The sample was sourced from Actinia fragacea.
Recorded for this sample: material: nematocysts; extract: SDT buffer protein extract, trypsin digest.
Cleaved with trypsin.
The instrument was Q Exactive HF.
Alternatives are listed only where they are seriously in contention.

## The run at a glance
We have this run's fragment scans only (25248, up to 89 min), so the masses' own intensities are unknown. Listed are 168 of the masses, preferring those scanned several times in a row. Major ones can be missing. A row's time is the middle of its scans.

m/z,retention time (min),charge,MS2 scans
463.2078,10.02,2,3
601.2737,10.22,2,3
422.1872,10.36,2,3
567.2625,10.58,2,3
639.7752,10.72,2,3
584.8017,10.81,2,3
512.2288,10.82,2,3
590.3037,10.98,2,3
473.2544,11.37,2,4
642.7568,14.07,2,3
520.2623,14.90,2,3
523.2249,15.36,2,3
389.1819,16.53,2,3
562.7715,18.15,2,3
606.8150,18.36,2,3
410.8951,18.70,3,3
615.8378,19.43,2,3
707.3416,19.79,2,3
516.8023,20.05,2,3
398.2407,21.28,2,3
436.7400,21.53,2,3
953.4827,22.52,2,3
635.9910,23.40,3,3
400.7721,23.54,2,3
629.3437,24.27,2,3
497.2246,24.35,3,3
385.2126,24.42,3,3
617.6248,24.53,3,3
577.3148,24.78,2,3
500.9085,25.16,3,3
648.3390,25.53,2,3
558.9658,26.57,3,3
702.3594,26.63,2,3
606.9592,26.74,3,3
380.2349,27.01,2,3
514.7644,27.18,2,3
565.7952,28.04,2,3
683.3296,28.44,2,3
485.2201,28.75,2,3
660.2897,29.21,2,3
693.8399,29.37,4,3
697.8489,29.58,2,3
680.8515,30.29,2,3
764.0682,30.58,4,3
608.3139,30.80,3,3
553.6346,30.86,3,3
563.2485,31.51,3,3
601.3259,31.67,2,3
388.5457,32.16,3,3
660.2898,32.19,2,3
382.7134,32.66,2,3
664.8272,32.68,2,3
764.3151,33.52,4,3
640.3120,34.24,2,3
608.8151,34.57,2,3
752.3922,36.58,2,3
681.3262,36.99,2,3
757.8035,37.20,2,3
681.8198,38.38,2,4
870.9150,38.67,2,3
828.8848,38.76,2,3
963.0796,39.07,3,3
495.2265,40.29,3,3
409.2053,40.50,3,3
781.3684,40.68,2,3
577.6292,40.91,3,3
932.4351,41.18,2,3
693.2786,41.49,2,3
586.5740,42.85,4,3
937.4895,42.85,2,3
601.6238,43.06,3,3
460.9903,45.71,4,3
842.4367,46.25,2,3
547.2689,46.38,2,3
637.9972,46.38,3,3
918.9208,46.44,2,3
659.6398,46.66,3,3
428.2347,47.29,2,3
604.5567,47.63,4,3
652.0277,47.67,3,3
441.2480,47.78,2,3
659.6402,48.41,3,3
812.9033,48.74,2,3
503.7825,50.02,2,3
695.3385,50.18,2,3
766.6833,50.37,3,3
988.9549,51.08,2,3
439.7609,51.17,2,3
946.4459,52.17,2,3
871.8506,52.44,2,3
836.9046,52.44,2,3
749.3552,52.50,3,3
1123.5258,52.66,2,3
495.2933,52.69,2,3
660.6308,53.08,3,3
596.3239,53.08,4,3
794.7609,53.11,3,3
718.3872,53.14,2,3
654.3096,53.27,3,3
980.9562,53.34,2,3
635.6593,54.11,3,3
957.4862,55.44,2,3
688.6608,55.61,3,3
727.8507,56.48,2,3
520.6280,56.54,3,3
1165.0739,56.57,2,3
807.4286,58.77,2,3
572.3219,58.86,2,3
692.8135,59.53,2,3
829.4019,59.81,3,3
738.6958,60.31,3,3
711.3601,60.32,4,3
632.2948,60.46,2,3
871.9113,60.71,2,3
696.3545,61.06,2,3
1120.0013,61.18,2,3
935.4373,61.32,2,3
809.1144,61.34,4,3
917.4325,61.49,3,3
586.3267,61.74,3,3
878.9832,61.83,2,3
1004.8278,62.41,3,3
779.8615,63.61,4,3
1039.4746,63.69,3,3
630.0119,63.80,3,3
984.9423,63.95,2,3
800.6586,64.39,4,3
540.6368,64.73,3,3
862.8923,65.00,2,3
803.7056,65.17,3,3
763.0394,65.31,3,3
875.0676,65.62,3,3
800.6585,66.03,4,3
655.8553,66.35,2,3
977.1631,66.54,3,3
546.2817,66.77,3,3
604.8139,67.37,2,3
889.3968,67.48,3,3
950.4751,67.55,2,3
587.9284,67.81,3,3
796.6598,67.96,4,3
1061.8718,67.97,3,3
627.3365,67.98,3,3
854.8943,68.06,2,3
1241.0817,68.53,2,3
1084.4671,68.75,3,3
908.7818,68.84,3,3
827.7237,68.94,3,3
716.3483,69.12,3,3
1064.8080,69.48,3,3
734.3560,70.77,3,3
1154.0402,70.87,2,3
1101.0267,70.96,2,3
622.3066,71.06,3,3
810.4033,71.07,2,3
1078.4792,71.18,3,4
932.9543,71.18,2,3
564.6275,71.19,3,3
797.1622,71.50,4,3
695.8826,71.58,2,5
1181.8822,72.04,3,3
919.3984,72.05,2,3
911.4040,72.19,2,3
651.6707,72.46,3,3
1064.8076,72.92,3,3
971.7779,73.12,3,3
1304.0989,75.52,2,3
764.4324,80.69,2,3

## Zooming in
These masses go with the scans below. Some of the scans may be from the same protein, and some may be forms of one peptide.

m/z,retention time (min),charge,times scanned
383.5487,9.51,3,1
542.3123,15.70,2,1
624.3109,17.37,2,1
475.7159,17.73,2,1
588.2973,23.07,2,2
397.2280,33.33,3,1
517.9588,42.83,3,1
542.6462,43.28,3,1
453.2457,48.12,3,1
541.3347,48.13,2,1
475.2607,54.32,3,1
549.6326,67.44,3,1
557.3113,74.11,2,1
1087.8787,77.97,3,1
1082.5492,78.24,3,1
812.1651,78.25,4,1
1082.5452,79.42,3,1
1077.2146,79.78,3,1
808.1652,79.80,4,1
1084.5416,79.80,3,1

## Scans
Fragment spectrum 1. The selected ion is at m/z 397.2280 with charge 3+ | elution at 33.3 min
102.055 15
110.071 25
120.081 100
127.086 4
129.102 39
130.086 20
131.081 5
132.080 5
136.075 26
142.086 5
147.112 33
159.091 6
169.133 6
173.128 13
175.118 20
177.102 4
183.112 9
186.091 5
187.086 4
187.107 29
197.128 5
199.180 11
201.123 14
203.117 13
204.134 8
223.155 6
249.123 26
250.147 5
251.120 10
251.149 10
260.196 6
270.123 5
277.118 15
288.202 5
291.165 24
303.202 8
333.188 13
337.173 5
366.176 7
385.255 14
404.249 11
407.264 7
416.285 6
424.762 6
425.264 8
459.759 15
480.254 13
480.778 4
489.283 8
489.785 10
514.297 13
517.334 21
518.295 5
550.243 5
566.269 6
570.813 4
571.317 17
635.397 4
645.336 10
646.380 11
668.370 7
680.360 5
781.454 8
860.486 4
Marked peaks:
y1 +K: 147.112
y3 +GV: 303.202
y4 +L: 416.285
y6 +DH: 668.370
y7 +L: 781.454
y8++ +H: 459.759
y1-H2O: 129.102
y1-NH3: 130.086
a2: 131.081
Imm-H: 110.071
First choice: ASLHLDHLGVK
Conf.: 0.99
Competing matches: n/a

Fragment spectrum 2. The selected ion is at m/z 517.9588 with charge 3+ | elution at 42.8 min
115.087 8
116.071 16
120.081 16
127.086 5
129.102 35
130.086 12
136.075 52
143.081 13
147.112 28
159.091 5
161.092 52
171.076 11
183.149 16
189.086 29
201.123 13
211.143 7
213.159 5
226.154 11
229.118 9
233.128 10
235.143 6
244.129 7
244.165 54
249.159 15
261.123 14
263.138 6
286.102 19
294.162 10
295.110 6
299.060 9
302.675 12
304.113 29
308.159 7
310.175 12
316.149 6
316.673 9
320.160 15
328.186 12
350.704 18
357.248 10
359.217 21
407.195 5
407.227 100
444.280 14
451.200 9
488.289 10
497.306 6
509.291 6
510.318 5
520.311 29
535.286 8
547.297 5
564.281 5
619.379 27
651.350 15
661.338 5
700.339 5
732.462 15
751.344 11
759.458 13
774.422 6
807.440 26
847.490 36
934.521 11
Marked peaks:
y1 +K: 147.112
y2 +P: 244.165
y3 +L: 357.248
y4 +M: 488.289
y5 +Y: 651.350
y7 +GV: 807.440
y9++ +PI: 509.291
b2 +KD: 244.129
b4 +KY: 535.286
b5++ +P: 316.673
y1-H2O: 129.102
y1-NH3: 130.086
y2-H2O: 226.154
b5-NH3++: 308.159
GVY internal: 320.160
GVYM internal: 451.200
PIGVYM internal: 661.338
Imm-Y: 136.075
First choice: KDKYPIGVYMLPK
Conf.: 0.99
Competing matches: n/a

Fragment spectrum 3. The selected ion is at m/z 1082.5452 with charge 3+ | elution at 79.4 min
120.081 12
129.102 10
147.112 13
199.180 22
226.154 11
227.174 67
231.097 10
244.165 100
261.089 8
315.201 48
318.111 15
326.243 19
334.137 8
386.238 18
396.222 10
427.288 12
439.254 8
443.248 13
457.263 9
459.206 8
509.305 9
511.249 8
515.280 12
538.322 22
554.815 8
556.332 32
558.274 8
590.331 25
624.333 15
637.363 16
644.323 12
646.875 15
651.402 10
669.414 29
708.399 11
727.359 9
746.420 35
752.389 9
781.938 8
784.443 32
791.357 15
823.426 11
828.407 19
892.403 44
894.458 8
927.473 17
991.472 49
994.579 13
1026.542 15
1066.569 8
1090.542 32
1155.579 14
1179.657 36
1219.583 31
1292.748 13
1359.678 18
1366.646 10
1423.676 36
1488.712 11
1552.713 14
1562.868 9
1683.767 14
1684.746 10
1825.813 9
Marked peaks:
y1 +K: 147.112
y2 +P: 244.165
y3 +A: 315.201
y4 +A: 386.238
y5 +E: 515.280
y6 +E: 644.323
y7 +M[+15.9949]: 791.357
y8 +T: 892.403
y9 +V: 991.472
y10 +V: 1090.542
y11 +E: 1219.583
y12 +F: 1366.646
y13 +G: 1423.676
y14 +E: 1552.713
y15 +M: 1683.767
y17 +AA: 1825.813
b2 +IL: 227.174
b3 +V: 326.243
b4 +T: 427.288
b5 +E: 556.332
b6 +I: 669.414
b7 +D: 784.443
b9 +PI: 994.579
b11 +NA: 1179.657
b12 +L: 1292.748
b15 +QAA: 1562.868
y1-H2O: 129.102
y2-H2O: 226.154
y7-CH4SO: 727.359
y8-CH4SO: 828.407
y9-CH4SO: 927.473
y10-CH4SO: 1026.542
y11-CH4SO: 1155.579
y13-CH4SO: 1359.678
y14-CH4SO: 1488.712
b5-H2O: 538.322
b6-H2O: 651.402
a2: 199.180
TE internal: 231.097
ME internal: 261.089
MEG internal: 318.111
EGF internal: 334.137
PINA internal: 396.222
IDPI internal: 439.254
LVTE internal: 443.248
TEID internal: 459.206
PINAL internal: 509.305
PINALQ internal: 637.363
Imm-F: 120.081
First choice: ILVTEIDPINALQAAMEGFEVVTM[+15.9949]EEAAPK
Conf.: 0.99
Competing matches: n/a

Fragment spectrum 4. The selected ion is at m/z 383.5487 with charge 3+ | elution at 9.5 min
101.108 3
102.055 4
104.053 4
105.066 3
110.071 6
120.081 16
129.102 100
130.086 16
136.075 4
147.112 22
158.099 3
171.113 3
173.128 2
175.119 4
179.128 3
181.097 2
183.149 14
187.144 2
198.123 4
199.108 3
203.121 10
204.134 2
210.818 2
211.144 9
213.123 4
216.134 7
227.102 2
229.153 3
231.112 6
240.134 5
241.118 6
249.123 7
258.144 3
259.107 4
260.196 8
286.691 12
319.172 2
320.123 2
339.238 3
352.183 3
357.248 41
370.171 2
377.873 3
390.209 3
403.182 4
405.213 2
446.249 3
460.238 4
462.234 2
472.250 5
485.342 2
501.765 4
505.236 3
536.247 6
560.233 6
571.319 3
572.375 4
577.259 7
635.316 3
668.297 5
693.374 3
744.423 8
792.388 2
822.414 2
Marked peaks:
y1 +K: 147.112
y2 +L: 260.196
y3 +P: 357.248
y3++: 179.128
y4 +K: 485.342
y5 +S: 572.375
y5++: 286.691
y7 +GD: 744.423
y8++ +F: 446.249
b2 +KE: 258.144
b3 +F: 405.213
b4 +G: 462.234
b5 +D: 577.259
b7 +SK: 792.388
b9++ +PL: 501.765
y1-H2O: 129.102
y1-NH3: 130.086
y3-H2O: 339.238
b2-H2O: 240.134
b2-NH3: 241.118
b5-NH3: 560.233
a1: 101.108
parent-NH3+++: 377.873
FGD internal: 320.123
Imm-E: 102.055
Imm-F: 120.081
First choice: KEFGDSKPLK
Conf.: 0.99
Competing matches: n/a

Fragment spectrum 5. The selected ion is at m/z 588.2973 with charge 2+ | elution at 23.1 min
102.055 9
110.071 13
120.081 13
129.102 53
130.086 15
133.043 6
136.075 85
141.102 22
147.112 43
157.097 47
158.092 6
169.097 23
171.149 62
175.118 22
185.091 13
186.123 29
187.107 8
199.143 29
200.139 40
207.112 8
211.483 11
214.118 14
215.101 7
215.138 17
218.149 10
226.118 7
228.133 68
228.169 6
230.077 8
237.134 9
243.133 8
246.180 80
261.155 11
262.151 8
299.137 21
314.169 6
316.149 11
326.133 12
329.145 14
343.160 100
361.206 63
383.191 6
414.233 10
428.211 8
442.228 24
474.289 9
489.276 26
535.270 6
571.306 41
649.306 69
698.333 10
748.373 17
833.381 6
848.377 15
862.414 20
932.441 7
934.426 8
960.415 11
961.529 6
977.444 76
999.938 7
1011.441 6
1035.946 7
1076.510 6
Marked peaks:
y1 +R: 175.118
y2 +S: 262.151
y5 +GAV: 489.276
y6 +C[+57.0215]: 649.306
y7 +V: 748.373
y8 +N: 862.414
y9 +D: 977.444
y10 +V: 1076.510
b2 +VV: 199.143
b3 +D: 314.169
b4 +N: 428.211
y1-NH3: 158.092
y6-H2O++: 316.149
y9-NH3: 960.415
a2: 171.149
GAV internal: 228.133
VDN internal: 329.145
Imm-C(cam): 133.043
First choice: VVDNVC[+57.0215]GAVSR
Conf.: 0.99
Competing matches: n/a

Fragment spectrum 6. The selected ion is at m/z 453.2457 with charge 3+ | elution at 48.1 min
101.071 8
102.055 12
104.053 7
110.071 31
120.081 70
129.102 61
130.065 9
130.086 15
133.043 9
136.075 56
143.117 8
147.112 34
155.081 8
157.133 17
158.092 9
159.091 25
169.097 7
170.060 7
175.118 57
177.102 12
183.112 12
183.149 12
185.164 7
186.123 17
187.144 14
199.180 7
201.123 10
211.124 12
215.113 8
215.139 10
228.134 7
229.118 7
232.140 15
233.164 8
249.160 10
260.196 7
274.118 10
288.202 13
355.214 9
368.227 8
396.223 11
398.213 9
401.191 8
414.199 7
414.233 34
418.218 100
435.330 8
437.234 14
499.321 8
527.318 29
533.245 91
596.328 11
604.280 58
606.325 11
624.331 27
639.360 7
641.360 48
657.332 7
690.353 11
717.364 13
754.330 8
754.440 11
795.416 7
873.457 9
Marked peaks:
y1 +R: 175.118
y2 +G: 232.140
y3 +W: 418.218
y4 +D: 533.245
y5 +A: 604.280
y6 +L: 717.364
b4: 414.233
b5 +I: 527.318
b6 +N: 641.360
b7 +L: 754.440
y1-NH3: 158.092
y2-NH3: 215.113
y3-NH3: 401.191
b4-H2O: 396.223
b6-NH3: 624.331
a5: 499.321
DI-CO internal: 201.123
IN internal: 228.134
DI internal: 229.118
ADIN internal: 414.199
Imm-W: 159.091
First choice: KVADINLADWGR
Conf.: 0.99
Competing matches: n/a

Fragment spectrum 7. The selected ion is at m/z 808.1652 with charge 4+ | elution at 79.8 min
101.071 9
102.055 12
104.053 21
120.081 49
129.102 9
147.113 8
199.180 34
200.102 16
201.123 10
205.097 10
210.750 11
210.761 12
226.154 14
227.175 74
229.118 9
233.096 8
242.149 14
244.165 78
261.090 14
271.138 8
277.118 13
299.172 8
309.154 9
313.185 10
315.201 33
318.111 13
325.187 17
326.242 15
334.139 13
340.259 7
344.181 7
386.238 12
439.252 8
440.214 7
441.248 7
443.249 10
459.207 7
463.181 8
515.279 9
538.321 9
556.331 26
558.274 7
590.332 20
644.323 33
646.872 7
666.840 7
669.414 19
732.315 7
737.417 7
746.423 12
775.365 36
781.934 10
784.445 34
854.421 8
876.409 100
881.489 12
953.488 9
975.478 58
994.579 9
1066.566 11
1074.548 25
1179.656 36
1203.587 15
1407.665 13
Compared with scan 3, the neutral mass is about 15.98 Da lighter. The peaks in common include that scan's b9, b11, y1, y2, y3, y4, y5 and y6. Moved by the same mass: that scan's y7 to 775.365, y8 to 876.409, y9 to 975.478, y10 to 1074.548, y11 to 1203.587.
Marked peaks:
y1 +K: 147.113
y2 +P: 244.165
y3 +A: 315.201
y4 +A: 386.238
y5 +E: 515.279
y6 +E: 644.323
y7 +M: 775.365
y8 +T: 876.409
y9 +V: 975.478
y10 +V: 1074.548
y11 +E: 1203.587
y13 +GF: 1407.665
b2 +IL: 227.175
b3 +V: 326.242
b5 +TE: 556.331
b6 +I: 669.414
b7 +D: 784.445
b8 +P: 881.489
b9 +I: 994.579
b11 +NA: 1179.656
y1-H2O: 129.102
y2-H2O: 226.154
b5-H2O: 538.321
a2: 199.180
QA internal: 200.102
VT internal: 201.123
GF internal: 205.097
ID internal: 229.118
TM internal: 233.096
LQ internal: 242.149
ME internal: 261.090
QAA internal: 271.138
FE internal: 277.118
INA internal: 299.172
ALQ internal: 313.185
MEG internal: 318.111
PIN internal: 325.187
EGF internal: 334.139
TEI internal: 344.181
IDPI internal: 439.252
DPIN internal: 440.214
LVTE internal: 443.249
TEID internal: 459.207
EGFE internal: 463.181
Imm-Q: 101.071
Imm-E: 102.055
Imm-M: 104.053
Imm-F: 120.081
First choice: ILVTEIDPINALQAAMEGFEVVTMEEAAPK
Conf.: 0.99
Competing matches: n/a

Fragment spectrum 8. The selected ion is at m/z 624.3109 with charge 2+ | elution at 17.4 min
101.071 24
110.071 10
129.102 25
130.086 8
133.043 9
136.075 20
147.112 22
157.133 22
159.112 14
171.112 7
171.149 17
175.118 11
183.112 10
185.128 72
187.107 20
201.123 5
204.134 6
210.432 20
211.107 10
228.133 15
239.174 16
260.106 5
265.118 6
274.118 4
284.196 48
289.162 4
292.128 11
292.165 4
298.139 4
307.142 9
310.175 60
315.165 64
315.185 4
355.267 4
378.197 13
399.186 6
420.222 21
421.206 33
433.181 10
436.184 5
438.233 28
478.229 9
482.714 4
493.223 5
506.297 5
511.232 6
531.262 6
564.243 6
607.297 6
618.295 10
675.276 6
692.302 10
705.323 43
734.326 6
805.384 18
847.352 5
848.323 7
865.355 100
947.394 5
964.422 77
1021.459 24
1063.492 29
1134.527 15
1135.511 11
Marked peaks:
y1 +R: 175.118
y2 +N: 289.162
y4 +NQ: 531.262
y5 +S: 618.295
y6 +S: 705.323
y7 +C[+57.0215]: 865.355
y7++: 433.181
y8 +V: 964.422
y8++: 482.714
y9 +V: 1063.492
y10 +A: 1134.527
b2 +IA: 185.128
b3 +V: 284.196
y7-H2O: 847.352
y7-NH3: 848.323
y8-NH3: 947.394
a2: 157.133
AV internal: 171.112
VC[+57.0215] internal: 260.106
Imm-Q: 101.071
Imm-C(cam): 133.043
First choice: IAVVC[+57.0215]SSNQNR
Conf.: 0.99
Competing matches: n/a
Likely interfering peptide: LNSELQQEC[+57.0215]K [z=2] - y1 147.112, b2 228.133, y2 307.142, b3 315.165, y3 436.184, y4 564.243, y5 692.302, y6 805.384, y8 1021.459

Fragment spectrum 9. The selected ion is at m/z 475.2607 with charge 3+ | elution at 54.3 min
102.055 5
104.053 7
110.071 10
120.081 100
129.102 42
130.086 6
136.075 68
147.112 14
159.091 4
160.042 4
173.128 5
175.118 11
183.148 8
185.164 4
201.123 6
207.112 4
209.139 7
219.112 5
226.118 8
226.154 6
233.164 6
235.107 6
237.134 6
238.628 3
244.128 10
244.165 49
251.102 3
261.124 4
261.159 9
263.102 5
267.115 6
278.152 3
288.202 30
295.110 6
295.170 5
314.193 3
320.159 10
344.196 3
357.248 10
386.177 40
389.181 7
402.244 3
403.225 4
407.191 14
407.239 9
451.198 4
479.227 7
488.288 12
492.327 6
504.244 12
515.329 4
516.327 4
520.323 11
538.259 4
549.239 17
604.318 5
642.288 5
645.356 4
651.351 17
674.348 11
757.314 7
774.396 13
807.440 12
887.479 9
Compared with scan 2, the neutral mass is about 128.09 Da lighter. Shared peaks include that scan's y1, y2, y3, y4, y5 and y7. Shifted by that mass: scan 2's b4 to 407.191 (b3 here).
Marked peaks:
y1 +K: 147.112
y2 +P: 244.165
y3 +L: 357.248
y4 +M: 488.288
y5 +Y: 651.351
y7 +GV: 807.440
b2 +DK: 244.128
b3 +Y: 407.191
b4 +P: 504.244
b6 +IG: 674.348
y1-H2O: 129.102
y1-NH3: 130.086
y2-H2O: 226.154
b2-H2O: 226.118
b3-H2O: 389.181
GVY internal: 320.159
GVYM internal: 451.198
Imm-M: 104.053
Imm-Y: 136.075
First choice: DKYPIGVYMLPK
Conf.: 0.99
Competing matches: n/a

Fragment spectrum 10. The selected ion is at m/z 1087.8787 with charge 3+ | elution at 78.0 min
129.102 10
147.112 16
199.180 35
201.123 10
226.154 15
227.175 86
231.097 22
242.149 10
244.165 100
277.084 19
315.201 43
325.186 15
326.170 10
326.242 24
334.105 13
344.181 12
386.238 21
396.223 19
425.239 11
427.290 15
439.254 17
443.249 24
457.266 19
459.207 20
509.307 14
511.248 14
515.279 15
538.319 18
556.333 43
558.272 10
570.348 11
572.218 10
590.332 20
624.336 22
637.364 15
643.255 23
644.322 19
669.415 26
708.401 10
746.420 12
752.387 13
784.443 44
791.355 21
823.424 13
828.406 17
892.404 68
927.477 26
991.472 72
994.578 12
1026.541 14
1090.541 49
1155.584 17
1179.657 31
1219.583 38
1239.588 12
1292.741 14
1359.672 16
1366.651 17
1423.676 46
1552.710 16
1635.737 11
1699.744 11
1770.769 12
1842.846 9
Relative to scan 3, this peptide measures about 16.00 Da heavier. The peaks in common include that scan's y7, y8, y9, y10, y11, y12, y13 and y14. Moved by the same mass: scan 3's y15 to 1699.744.
Marked peaks:
y1 +K: 147.112
y2 +P: 244.165
y3 +A: 315.201
y4 +A: 386.238
y5 +E: 515.279
y6 +E: 644.322
y7 +M[+15.9949]: 791.355
y8 +T: 892.404
y9 +V: 991.472
y10 +V: 1090.541
y11 +E: 1219.583
y12 +F: 1366.651
y13 +G: 1423.676
y14 +E: 1552.710
y15 +M[+15.9949]: 1699.744
y23++: 1239.588
b2 +IL: 227.175
b3 +V: 326.242
b4 +T: 427.290
b5 +E: 556.333
b6 +I: 669.415
b7 +D: 784.443
b9 +PI: 994.578
b11 +NA: 1179.657
b12 +L: 1292.741
y1-H2O: 129.102
y2-H2O: 226.154
y8-CH4SO: 828.406
y9-CH4SO: 927.477
y10-CH4SO: 1026.541
y11-CH4SO: 1155.584
y13-CH4SO: 1359.672
b5-H2O: 538.319
a2: 199.180
VT internal: 201.123
TE internal: 231.097
LQ internal: 242.149
M[+15.9949]E internal: 277.084
PIN internal: 325.186
IDP internal: 326.170
M[+15.9949]EG internal: 334.105
TEI internal: 344.181
PINA internal: 396.223
IDPI internal: 439.254
LVTE internal: 443.249
TEID internal: 459.207
PINAL internal: 509.307
PINALQ internal: 637.364
First choice: ILVTEIDPINALQAAM[+15.9949]EGFEVVTM[+15.9949]EEAAPK
Conf.: 0.99
Competing matches: n/a

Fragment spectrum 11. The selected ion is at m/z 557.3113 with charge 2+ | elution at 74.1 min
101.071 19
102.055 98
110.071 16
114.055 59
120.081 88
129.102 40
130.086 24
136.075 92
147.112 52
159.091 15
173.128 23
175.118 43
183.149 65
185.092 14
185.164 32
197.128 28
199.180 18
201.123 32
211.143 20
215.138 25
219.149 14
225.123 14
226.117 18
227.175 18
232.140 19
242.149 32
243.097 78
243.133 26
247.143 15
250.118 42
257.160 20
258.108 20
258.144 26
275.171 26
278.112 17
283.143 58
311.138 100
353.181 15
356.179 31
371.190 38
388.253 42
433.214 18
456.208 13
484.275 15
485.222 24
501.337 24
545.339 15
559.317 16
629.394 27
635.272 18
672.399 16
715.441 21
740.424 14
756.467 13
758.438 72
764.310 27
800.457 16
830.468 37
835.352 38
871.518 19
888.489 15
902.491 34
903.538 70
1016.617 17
Marked peaks:
y1 +K: 147.112
y2 +Q: 275.171
y3 +L: 388.253
y4 +I: 501.337
y5 +Q: 629.394
y6 +E: 758.438
y7 +L: 871.518
b1 +[+42.0106]-A: 114.055
b2 +E: 243.097
b3 +L: 356.179
b4 +E: 485.222
y1-H2O: 129.102
y1-NH3: 130.086
y2-H2O: 257.160
y2-NH3: 258.144
y6-H2O: 740.424
LEQ-H2O internal: 353.181
LEQ internal: 371.190
LEQI internal: 484.275
Imm-Q: 101.071
Imm-E: 102.055
First choice: [+42.0106]-AELEQILQK
Conf.: 0.99
Competing matches: n/a

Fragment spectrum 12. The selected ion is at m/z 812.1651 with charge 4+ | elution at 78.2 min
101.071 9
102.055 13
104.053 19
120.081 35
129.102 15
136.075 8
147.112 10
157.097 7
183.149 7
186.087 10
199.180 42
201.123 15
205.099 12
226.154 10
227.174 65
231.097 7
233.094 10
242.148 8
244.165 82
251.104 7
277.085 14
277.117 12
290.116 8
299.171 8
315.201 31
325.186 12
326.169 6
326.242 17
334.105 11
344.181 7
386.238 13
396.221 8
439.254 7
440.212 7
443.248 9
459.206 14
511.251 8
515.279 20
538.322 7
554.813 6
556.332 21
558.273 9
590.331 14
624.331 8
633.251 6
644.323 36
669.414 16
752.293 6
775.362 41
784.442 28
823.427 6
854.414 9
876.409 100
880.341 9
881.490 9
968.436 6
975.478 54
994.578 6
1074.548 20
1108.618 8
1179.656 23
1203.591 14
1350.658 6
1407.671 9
Same neutral mass as scan 3, at another charge. A modification may sit on another residue here, which would move the fragments between the two sites. The peaks in common include that scan's b9, b11, y1, y2, y3, y4, y5 and y6.
Marked peaks:
y1 +K: 147.112
y2 +P: 244.165
y3 +A: 315.201
y4 +A: 386.238
y5 +E: 515.279
y6 +E: 644.323
y7 +M: 775.362
y8 +T: 876.409
y9 +V: 975.478
y10 +V: 1074.548
y11 +E: 1203.591
y12 +F: 1350.658
y13 +G: 1407.671
b2 +IL: 227.174
b3 +V: 326.242
b5 +TE: 556.332
b6 +I: 669.414
b7 +D: 784.442
b8 +P: 881.490
b9 +I: 994.578
b10 +N: 1108.618
b11 +A: 1179.656
y1-H2O: 129.102
y2-H2O: 226.154
y18-H2O++: 968.436
b5-H2O: 538.322
a2: 199.180
NA internal: 186.087
VT internal: 201.123
TM-CO internal: 205.099
TE internal: 231.097
TM internal: 233.094
LQ internal: 242.148
M[+15.9949]E internal: 277.085
FE internal: 277.117
AAM[+15.9949] internal: 290.116
INA internal: 299.171
PIN internal: 325.186
IDP internal: 326.169
M[+15.9949]EG internal: 334.105
TEI internal: 344.181
PINA internal: 396.221
IDPI internal: 439.254
DPIN internal: 440.212
LVTE internal: 443.248
TEID internal: 459.206
Imm-Q: 101.071
Imm-E: 102.055
Imm-M: 104.053
Imm-F: 120.081
First choice: ILVTEIDPINALQAAM[+15.9949]EGFEVVTMEEAAPK
Conf.: 0.99
Competing matches: n/a

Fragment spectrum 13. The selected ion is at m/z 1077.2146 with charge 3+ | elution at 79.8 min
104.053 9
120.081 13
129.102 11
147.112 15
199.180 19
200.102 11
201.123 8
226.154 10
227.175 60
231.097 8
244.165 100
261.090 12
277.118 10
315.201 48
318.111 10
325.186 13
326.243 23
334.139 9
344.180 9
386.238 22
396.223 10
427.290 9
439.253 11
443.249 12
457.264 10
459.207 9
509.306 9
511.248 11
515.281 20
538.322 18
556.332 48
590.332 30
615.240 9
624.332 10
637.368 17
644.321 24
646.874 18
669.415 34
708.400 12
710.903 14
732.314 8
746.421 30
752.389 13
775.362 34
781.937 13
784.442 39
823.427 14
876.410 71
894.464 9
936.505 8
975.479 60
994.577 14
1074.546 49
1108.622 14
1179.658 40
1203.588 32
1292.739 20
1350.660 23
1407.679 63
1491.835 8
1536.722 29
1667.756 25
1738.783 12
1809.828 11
Same neutral mass as scan 7, at another charge and at about the same time. Recurring here: that scan's y5, y6, y7, y8, y9, y10, y11 and y13.
Marked peaks:
y1 +K: 147.112
y2 +P: 244.165
y3 +A: 315.201
y4 +A: 386.238
y5 +E: 515.281
y6 +E: 644.321
y7 +M: 775.362
y8 +T: 876.410
y9 +V: 975.479
y10 +V: 1074.546
y11 +E: 1203.588
y12 +F: 1350.660
y13 +G: 1407.679
y14 +E: 1536.722
y15 +M: 1667.756
y16 +A: 1738.783
y17 +A: 1809.828
b2 +IL: 227.175
b3 +V: 326.243
b4 +T: 427.290
b5 +E: 556.332
b6 +I: 669.415
b7 +D: 784.442
b9 +PI: 994.577
b10 +N: 1108.622
b11 +A: 1179.658
b12 +L: 1292.739
b14 +QA: 1491.835
y1-H2O: 129.102
y2-H2O: 226.154
b5-H2O: 538.322
a2: 199.180
QA internal: 200.102
VT internal: 201.123
TE internal: 231.097
ME internal: 261.090
FE internal: 277.118
MEG internal: 318.111
PIN internal: 325.186
EGF internal: 334.139
TEI internal: 344.180
PINA internal: 396.223
IDPI internal: 439.253
LVTE internal: 443.249
TEID internal: 459.207
PINAL internal: 509.306
PINALQ internal: 637.368
Imm-M: 104.053
Imm-F: 120.081
First choice: ILVTEIDPINALQAAMEGFEVVTMEEAAPK
Conf.: 0.99
Competing matches: n/a

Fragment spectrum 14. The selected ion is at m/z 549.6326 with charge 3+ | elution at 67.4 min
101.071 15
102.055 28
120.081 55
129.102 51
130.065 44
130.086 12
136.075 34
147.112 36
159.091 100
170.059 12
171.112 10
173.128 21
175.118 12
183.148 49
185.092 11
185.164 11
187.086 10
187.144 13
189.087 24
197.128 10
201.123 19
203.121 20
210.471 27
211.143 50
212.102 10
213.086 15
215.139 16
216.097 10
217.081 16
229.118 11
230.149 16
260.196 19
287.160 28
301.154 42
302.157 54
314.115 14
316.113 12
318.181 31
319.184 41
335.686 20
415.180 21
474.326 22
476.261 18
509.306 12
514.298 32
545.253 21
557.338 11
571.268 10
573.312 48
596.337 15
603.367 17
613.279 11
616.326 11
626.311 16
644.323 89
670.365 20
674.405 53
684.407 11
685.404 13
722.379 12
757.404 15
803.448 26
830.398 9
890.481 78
Marked peaks:
y1 +K: 147.112
y2 +L: 260.196
y3++ +L: 187.144
y4 +T: 474.326
y5 +E: 603.367
y6 +A: 674.405
y7 +E: 803.448
y8 +S: 890.481
b2 +TK: 230.149
b5 +ADE: 545.253
b6 +V: 644.323
b7 +I: 757.404
y1-H2O: 129.102
y1-NH3: 130.086
b6-H2O: 626.311
a6: 616.326
ADE internal: 316.113
ADEV internal: 415.180
Imm-E: 102.055
First choice: TKADEVISEAETLLK
Conf.: 0.99
Competing matches: n/a

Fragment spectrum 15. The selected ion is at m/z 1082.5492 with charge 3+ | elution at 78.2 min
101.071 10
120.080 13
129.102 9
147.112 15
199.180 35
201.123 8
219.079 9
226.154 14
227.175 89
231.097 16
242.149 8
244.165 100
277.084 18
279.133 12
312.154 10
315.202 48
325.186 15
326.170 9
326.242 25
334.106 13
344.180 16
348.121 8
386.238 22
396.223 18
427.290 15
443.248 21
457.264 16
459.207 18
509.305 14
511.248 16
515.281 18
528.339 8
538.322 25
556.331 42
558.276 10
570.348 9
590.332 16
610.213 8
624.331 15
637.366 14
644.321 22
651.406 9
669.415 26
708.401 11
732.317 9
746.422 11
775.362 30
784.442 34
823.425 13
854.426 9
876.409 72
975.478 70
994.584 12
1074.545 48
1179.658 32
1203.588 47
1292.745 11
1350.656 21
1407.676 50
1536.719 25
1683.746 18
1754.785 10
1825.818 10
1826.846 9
The same neutral mass as scan 12, in a different charge state and at about the same time. Recurring here: that scan's y6, y7, y8, y9, y10, y11, y12 and y13.
Marked peaks:
y1 +K: 147.112
y2 +P: 244.165
y3 +A: 315.202
y4 +A: 386.238
y5 +E: 515.281
y6 +E: 644.321
y7 +M: 775.362
y8 +T: 876.409
y9 +V: 975.478
y10 +V: 1074.545
y11 +E: 1203.588
y12 +F: 1350.656
y13 +G: 1407.676
y14 +E: 1536.719
y15 +M[+15.9949]: 1683.746
y16 +A: 1754.785
y17 +A: 1825.818
b2 +IL: 227.175
b3 +V: 326.242
b4 +T: 427.290
b5 +E: 556.331
b6 +I: 669.415
b7 +D: 784.442
b9 +PI: 994.584
b11 +NA: 1179.658
b12 +L: 1292.745
y1-H2O: 129.102
y2-H2O: 226.154
b5-H2O: 538.322
b6-H2O: 651.406
a2: 199.180
a5: 528.339
VT internal: 201.123
AM[+15.9949] internal: 219.079
TE internal: 231.097
LQ internal: 242.149
M[+15.9949]E internal: 277.084
PIN internal: 325.186
IDP internal: 326.170
M[+15.9949]EG internal: 334.106
TEI internal: 344.180
AM[+15.9949]E internal: 348.121
PINA internal: 396.223
LVTE internal: 443.248
TEID internal: 459.207
PINAL internal: 509.305
PINALQ internal: 637.366
Imm-Q: 101.071
Imm-F: 120.080
First choice: ILVTEIDPINALQAAM[+15.9949]EGFEVVTMEEAAPK
Conf.: 0.99
Competing matches: n/a

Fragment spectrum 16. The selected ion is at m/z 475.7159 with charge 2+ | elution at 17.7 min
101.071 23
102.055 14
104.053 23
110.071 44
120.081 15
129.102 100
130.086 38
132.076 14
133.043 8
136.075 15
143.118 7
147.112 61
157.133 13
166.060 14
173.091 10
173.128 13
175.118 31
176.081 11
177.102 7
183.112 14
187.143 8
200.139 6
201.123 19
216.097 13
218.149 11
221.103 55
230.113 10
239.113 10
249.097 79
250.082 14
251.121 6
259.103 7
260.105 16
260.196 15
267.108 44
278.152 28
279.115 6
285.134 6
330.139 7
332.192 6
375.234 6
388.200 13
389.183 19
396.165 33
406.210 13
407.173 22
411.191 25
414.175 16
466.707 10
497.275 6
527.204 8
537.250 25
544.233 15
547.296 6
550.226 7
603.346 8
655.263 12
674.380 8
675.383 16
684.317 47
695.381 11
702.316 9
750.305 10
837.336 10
Marked peaks:
y1 +K: 147.112
y2 +M: 278.152
y3 +Q: 406.210
y4 +M: 537.250
y5 +F: 684.317
y6++ +H: 411.191
b2 +EH: 267.108
b3 +F: 414.175
y1-H2O: 129.102
y1-NH3: 130.086
y3-H2O: 388.200
y3-NH3: 389.183
b2-H2O: 249.097
b3-H2O: 396.165
b4-H2O: 527.204
b5-H2O: 655.263
a1: 102.055
a2: 239.113
parent-H2O++: 466.707
FM-CO internal: 251.121
MQ internal: 260.105
FM internal: 279.115
HF internal: 285.134
FMQ internal: 407.173
HFMQ internal: 544.233
Imm-Q: 101.071
Imm-M: 104.053
Imm-H: 110.071
Imm-F: 120.081
First choice: EHFMQMK
Conf.: 0.99
Competing matches: n/a

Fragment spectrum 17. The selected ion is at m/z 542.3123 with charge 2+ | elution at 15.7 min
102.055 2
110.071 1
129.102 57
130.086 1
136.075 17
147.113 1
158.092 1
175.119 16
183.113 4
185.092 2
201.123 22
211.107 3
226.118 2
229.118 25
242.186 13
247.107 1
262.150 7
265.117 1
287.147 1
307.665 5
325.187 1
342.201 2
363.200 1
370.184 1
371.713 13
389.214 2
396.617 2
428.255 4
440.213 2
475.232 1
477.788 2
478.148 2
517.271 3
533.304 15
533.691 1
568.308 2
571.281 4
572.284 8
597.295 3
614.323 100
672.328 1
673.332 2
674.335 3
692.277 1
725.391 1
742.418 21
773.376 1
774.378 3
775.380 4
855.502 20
Marked peaks:
y1 +R: 175.119
y3 +VD: 389.214
y4 +Q: 517.271
y5 +P: 614.323
y5++: 307.665
y6 +K: 742.418
y6++: 371.713
y7 +I: 855.502
y7++: 428.255
y8++ +V: 477.788
b2 +EV: 229.118
b3 +I: 342.201
y1-NH3: 158.092
y5-NH3: 597.295
y6-NH3: 725.391
y6-NH3++: 363.200
b2-H2O: 211.107
a1: 102.055
a2: 201.123
parent-H2O++: 533.304
PQ internal: 226.118
IK internal: 242.186
PQV internal: 325.187
PQVD internal: 440.213
First choice: EVIKPQVDR
Conf.: 0.99
Competing matches: n/a

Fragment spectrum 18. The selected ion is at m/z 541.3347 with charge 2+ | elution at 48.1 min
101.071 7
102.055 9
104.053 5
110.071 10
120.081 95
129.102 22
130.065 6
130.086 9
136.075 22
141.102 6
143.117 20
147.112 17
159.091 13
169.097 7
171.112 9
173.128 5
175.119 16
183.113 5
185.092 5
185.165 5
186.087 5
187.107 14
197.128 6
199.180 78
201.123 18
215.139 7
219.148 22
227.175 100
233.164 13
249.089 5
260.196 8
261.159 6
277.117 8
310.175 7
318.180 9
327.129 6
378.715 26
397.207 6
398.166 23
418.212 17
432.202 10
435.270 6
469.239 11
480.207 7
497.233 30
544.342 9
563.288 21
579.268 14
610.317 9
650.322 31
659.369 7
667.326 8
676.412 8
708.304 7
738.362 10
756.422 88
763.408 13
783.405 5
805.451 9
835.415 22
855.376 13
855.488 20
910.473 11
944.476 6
Marked peaks:
y1 +K: 147.112
y2 +I: 260.196
y5 +NAV: 544.342
y6 +D: 659.369
y7 +P: 756.422
y7++: 378.715
y8 +V: 855.488
b2 +LL: 227.175
y1-H2O: 129.102
y1-NH3: 130.086
a2: 199.180
PDN internal: 327.129
PDNA internal: 398.166
PDNAV internal: 497.233
PDNAVI internal: 610.317
First choice: LLVPDNAVIK
Conf.: 0.99
Competing matches: n/a

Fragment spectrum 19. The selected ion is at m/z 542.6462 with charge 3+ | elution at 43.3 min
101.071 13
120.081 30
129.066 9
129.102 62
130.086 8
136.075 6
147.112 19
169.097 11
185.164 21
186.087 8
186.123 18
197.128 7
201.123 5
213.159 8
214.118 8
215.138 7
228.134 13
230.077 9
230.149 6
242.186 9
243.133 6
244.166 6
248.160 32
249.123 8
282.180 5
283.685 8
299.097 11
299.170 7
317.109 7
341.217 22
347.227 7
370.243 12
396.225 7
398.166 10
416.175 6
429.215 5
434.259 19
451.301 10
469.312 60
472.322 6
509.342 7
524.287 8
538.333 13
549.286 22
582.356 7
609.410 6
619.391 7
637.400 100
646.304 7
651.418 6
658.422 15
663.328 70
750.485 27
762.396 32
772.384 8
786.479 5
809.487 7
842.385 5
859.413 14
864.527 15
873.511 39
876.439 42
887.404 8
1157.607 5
Marked peaks:
y1 +K: 147.112
y2 +T: 248.160
y3 +V: 347.227
y4 +S: 434.259
y5 +D: 549.286
y6 +N: 663.328
y7 +V: 762.396
y8 +N: 876.439
y11 +PAI: 1157.607
b2 +GA: 129.066
b4 +LK: 370.243
b5 +V: 469.312
b6++ +P: 283.685
b7 +A: 637.400
b8 +I: 750.485
b9 +N: 864.527
y1-H2O: 129.102
y1-NH3: 130.086
y2-H2O: 230.149
y6-NH3: 646.304
y8-NH3: 859.413
b5-H2O: 451.301
b7-H2O: 619.391
a2: 101.071
a7: 609.410
PA internal: 169.097
NV-CO internal: 186.123
VP internal: 197.128
VT internal: 201.123
NV internal: 214.118
IN internal: 228.134
ND internal: 230.077
LK internal: 242.186
PAI internal: 282.180
NDS-H2O internal: 299.097
AIN internal: 299.170
NDS internal: 317.109
PAIN internal: 396.225
VNDS internal: 416.175
First choice: GALKVPAINVNDSVTK
Conf.: 0.99
Competing matches: n/a
Likely interfering peptide: VISQSVAILR [z=2] - b2 213.159, y4 472.322, y6 658.422, y7 786.479, y8 873.511

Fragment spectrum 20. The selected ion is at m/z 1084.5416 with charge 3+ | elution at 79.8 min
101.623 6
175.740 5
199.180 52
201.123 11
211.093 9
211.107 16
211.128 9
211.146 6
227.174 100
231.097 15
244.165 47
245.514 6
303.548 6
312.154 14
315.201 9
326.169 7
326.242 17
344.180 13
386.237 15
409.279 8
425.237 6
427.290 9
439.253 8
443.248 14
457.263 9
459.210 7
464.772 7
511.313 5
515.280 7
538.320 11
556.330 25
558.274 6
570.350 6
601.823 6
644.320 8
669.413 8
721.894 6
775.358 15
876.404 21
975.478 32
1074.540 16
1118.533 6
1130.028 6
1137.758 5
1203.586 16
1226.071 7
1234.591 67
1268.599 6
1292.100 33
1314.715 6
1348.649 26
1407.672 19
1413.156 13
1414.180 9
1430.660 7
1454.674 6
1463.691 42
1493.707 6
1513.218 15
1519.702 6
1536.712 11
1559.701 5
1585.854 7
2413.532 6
Relative to scan 7, the neutral mass is about 21.97 Da heavier. Recurring here: that scan's y5, y6, y7, y8, y9, y10, y11 and y13.
Marked peaks:
y2 +PK: 244.165
y3 +A: 315.201
y4 +A: 386.237
y5 +E: 515.280
y6 +E: 644.320
y7 +M: 775.358
y8 +T: 876.404
y9 +V: 975.478
y10 +V: 1074.540
y11 +E: 1203.586
y13 +GF: 1407.672
y14 +E: 1536.712
y21++: 1118.533
y24++ +D[+21.9819]PI: 1292.100
y25++ +I: 1348.649
y26++ +E: 1413.156
y27++ +T: 1463.691
y28++ +V: 1513.218
b2 +IL: 227.174
b3 +V: 326.242
b4 +T: 427.290
b5 +E: 556.330
b6 +I: 669.413
b12: 1314.715
y14-NH3: 1519.702
y27-H2O++: 1454.674
b4-H2O: 409.279
b5-H2O: 538.320
a2: 199.180
VT internal: 201.123
TE internal: 231.097
TEI-H2O internal: 326.169
TEI internal: 344.180
LVTE internal: 443.248
First choice: ILVTEIDPINALQAAMEGFEVVTMEEAAPK with a sodium ion in place of a proton (+21.982 Da) (unlocalised)
Conf.: 0.90
Competing matches: n/a

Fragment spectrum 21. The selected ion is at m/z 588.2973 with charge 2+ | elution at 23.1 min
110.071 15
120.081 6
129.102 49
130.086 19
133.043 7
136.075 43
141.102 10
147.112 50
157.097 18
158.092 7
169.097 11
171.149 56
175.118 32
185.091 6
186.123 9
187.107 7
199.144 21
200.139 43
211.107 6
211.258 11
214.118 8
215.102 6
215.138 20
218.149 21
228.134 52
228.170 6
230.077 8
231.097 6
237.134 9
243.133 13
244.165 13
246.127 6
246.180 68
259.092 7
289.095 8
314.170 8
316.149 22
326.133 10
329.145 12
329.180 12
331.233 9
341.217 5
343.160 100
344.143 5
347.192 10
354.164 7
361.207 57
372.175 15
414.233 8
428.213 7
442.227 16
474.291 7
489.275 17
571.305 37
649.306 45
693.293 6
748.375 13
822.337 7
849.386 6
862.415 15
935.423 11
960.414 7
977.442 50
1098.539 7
The same precursor as scan 5 and at about the same time. Shared peaks include that scan's b3, b4, y1, y5, y6, y7, y8 and y9.
Marked peaks:
y1 +R: 175.118
y5: 489.275
y6 +C[+57.0215]: 649.306
y7 +V: 748.375
y8 +N: 862.415
y9 +D: 977.442
b2 +VV: 199.144
b3 +D: 314.170
b4 +N: 428.213
y1-NH3: 158.092
y6-H2O++: 316.149
y9-NH3: 960.414
a2: 171.149
GAV internal: 228.134
C[+57.0215]GA internal: 289.095
VDN internal: 329.145
Imm-C(cam): 133.043
First choice: VVDNVC[+57.0215]GAVSR
Conf.: 0.99
Competing matches: n/a

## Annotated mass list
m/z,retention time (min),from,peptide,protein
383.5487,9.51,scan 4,KEFGDSKPLK,Adenosylhomocysteinase (A0A6P8I4X0)
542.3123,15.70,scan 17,EVIKPQVDR,Adenosylhomocysteinase (A0A6P8I4X0)
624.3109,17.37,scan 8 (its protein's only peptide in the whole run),IAVVC[+57.0215]SSNQNR,RNA polymerase II subunit A C-terminal domain phosphatase SSU72 (A0A6P8HCH4) (rests on one peptide)
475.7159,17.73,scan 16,EHFMQMK,Adenosylhomocysteinase (A0A6P8I4X0)
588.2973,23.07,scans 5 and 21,VVDNVC[+57.0215]GAVSR,Importin-4-like isoform X1 (A0A6P8I6G0)
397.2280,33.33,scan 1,ASLHLDHLGVK,Adenosylhomocysteinase (A0A6P8I4X0)
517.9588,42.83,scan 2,KDKYPIGVYMLPK,Adenosylhomocysteinase (A0A6P8I4X0)
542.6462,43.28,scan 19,GALKVPAINVNDSVTK,Adenosylhomocysteinase (A0A6P8I4X0)
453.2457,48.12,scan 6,KVADINLADWGR,Adenosylhomocysteinase (A0A6P8I4X0)
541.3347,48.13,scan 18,LLVPDNAVIK,Importin-4-like isoform X1 (A0A6P8I6G0)
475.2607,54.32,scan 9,DKYPIGVYMLPK,Adenosylhomocysteinase (A0A6P8I4X0)
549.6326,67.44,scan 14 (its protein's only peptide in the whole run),TKADEVISEAETLLK,Endoplasmic reticulum resident protein 29-like (A0A6P8HAU3) (rests on one peptide)
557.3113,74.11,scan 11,[+42.0106]-AELEQILQK,Importin-4-like isoform X1 (A0A6P8I6G0)
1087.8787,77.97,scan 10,ILVTEIDPINALQAAM[+15.9949]EGFEVVTM[+15.9949]EEAAPK,Adenosylhomocysteinase (A0A6P8I4X0)
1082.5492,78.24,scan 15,ILVTEIDPINALQAAM[+15.9949]EGFEVVTMEEAAPK,Adenosylhomocysteinase (A0A6P8I4X0)
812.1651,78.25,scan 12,ILVTEIDPINALQAAM[+15.9949]EGFEVVTMEEAAPK,Adenosylhomocysteinase (A0A6P8I4X0)
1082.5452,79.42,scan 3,ILVTEIDPINALQAAMEGFEVVTM[+15.9949]EEAAPK,Adenosylhomocysteinase (A0A6P8I4X0)
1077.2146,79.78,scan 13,ILVTEIDPINALQAAMEGFEVVTMEEAAPK,Adenosylhomocysteinase (A0A6P8I4X0)
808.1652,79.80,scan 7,ILVTEIDPINALQAAMEGFEVVTMEEAAPK,Adenosylhomocysteinase (A0A6P8I4X0)
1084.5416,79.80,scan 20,ILVTEIDPINALQAAMEGFEVVTMEEAAPK with a sodium ion in place of a proton (+21.982 Da) (unlocalised),Adenosylhomocysteinase (A0A6P8I4X0)

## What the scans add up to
- Scans 1, 2, 3, 4, 6, 7, 9, 10, 12, 13, 15, 16, 17, 19 and 20: 9 peptides of Adenosylhomocysteinase (LOC116299112, A0A6P8I4X0, Actinia tenebrosa). These scans cover residues 10-21, 39-48, 174-189, 242-271, 288-294, 321-329, 378-390 and 397-407 of its 434 residues.
- Scans 5, 11, 18 and 21: 3 peptides of Importin-4-like isoform X1 (LOC116296419, A0A6P8I6G0, Actinia tenebrosa). These scans cover residues 2-20 and 946-956 of its 1071 residues.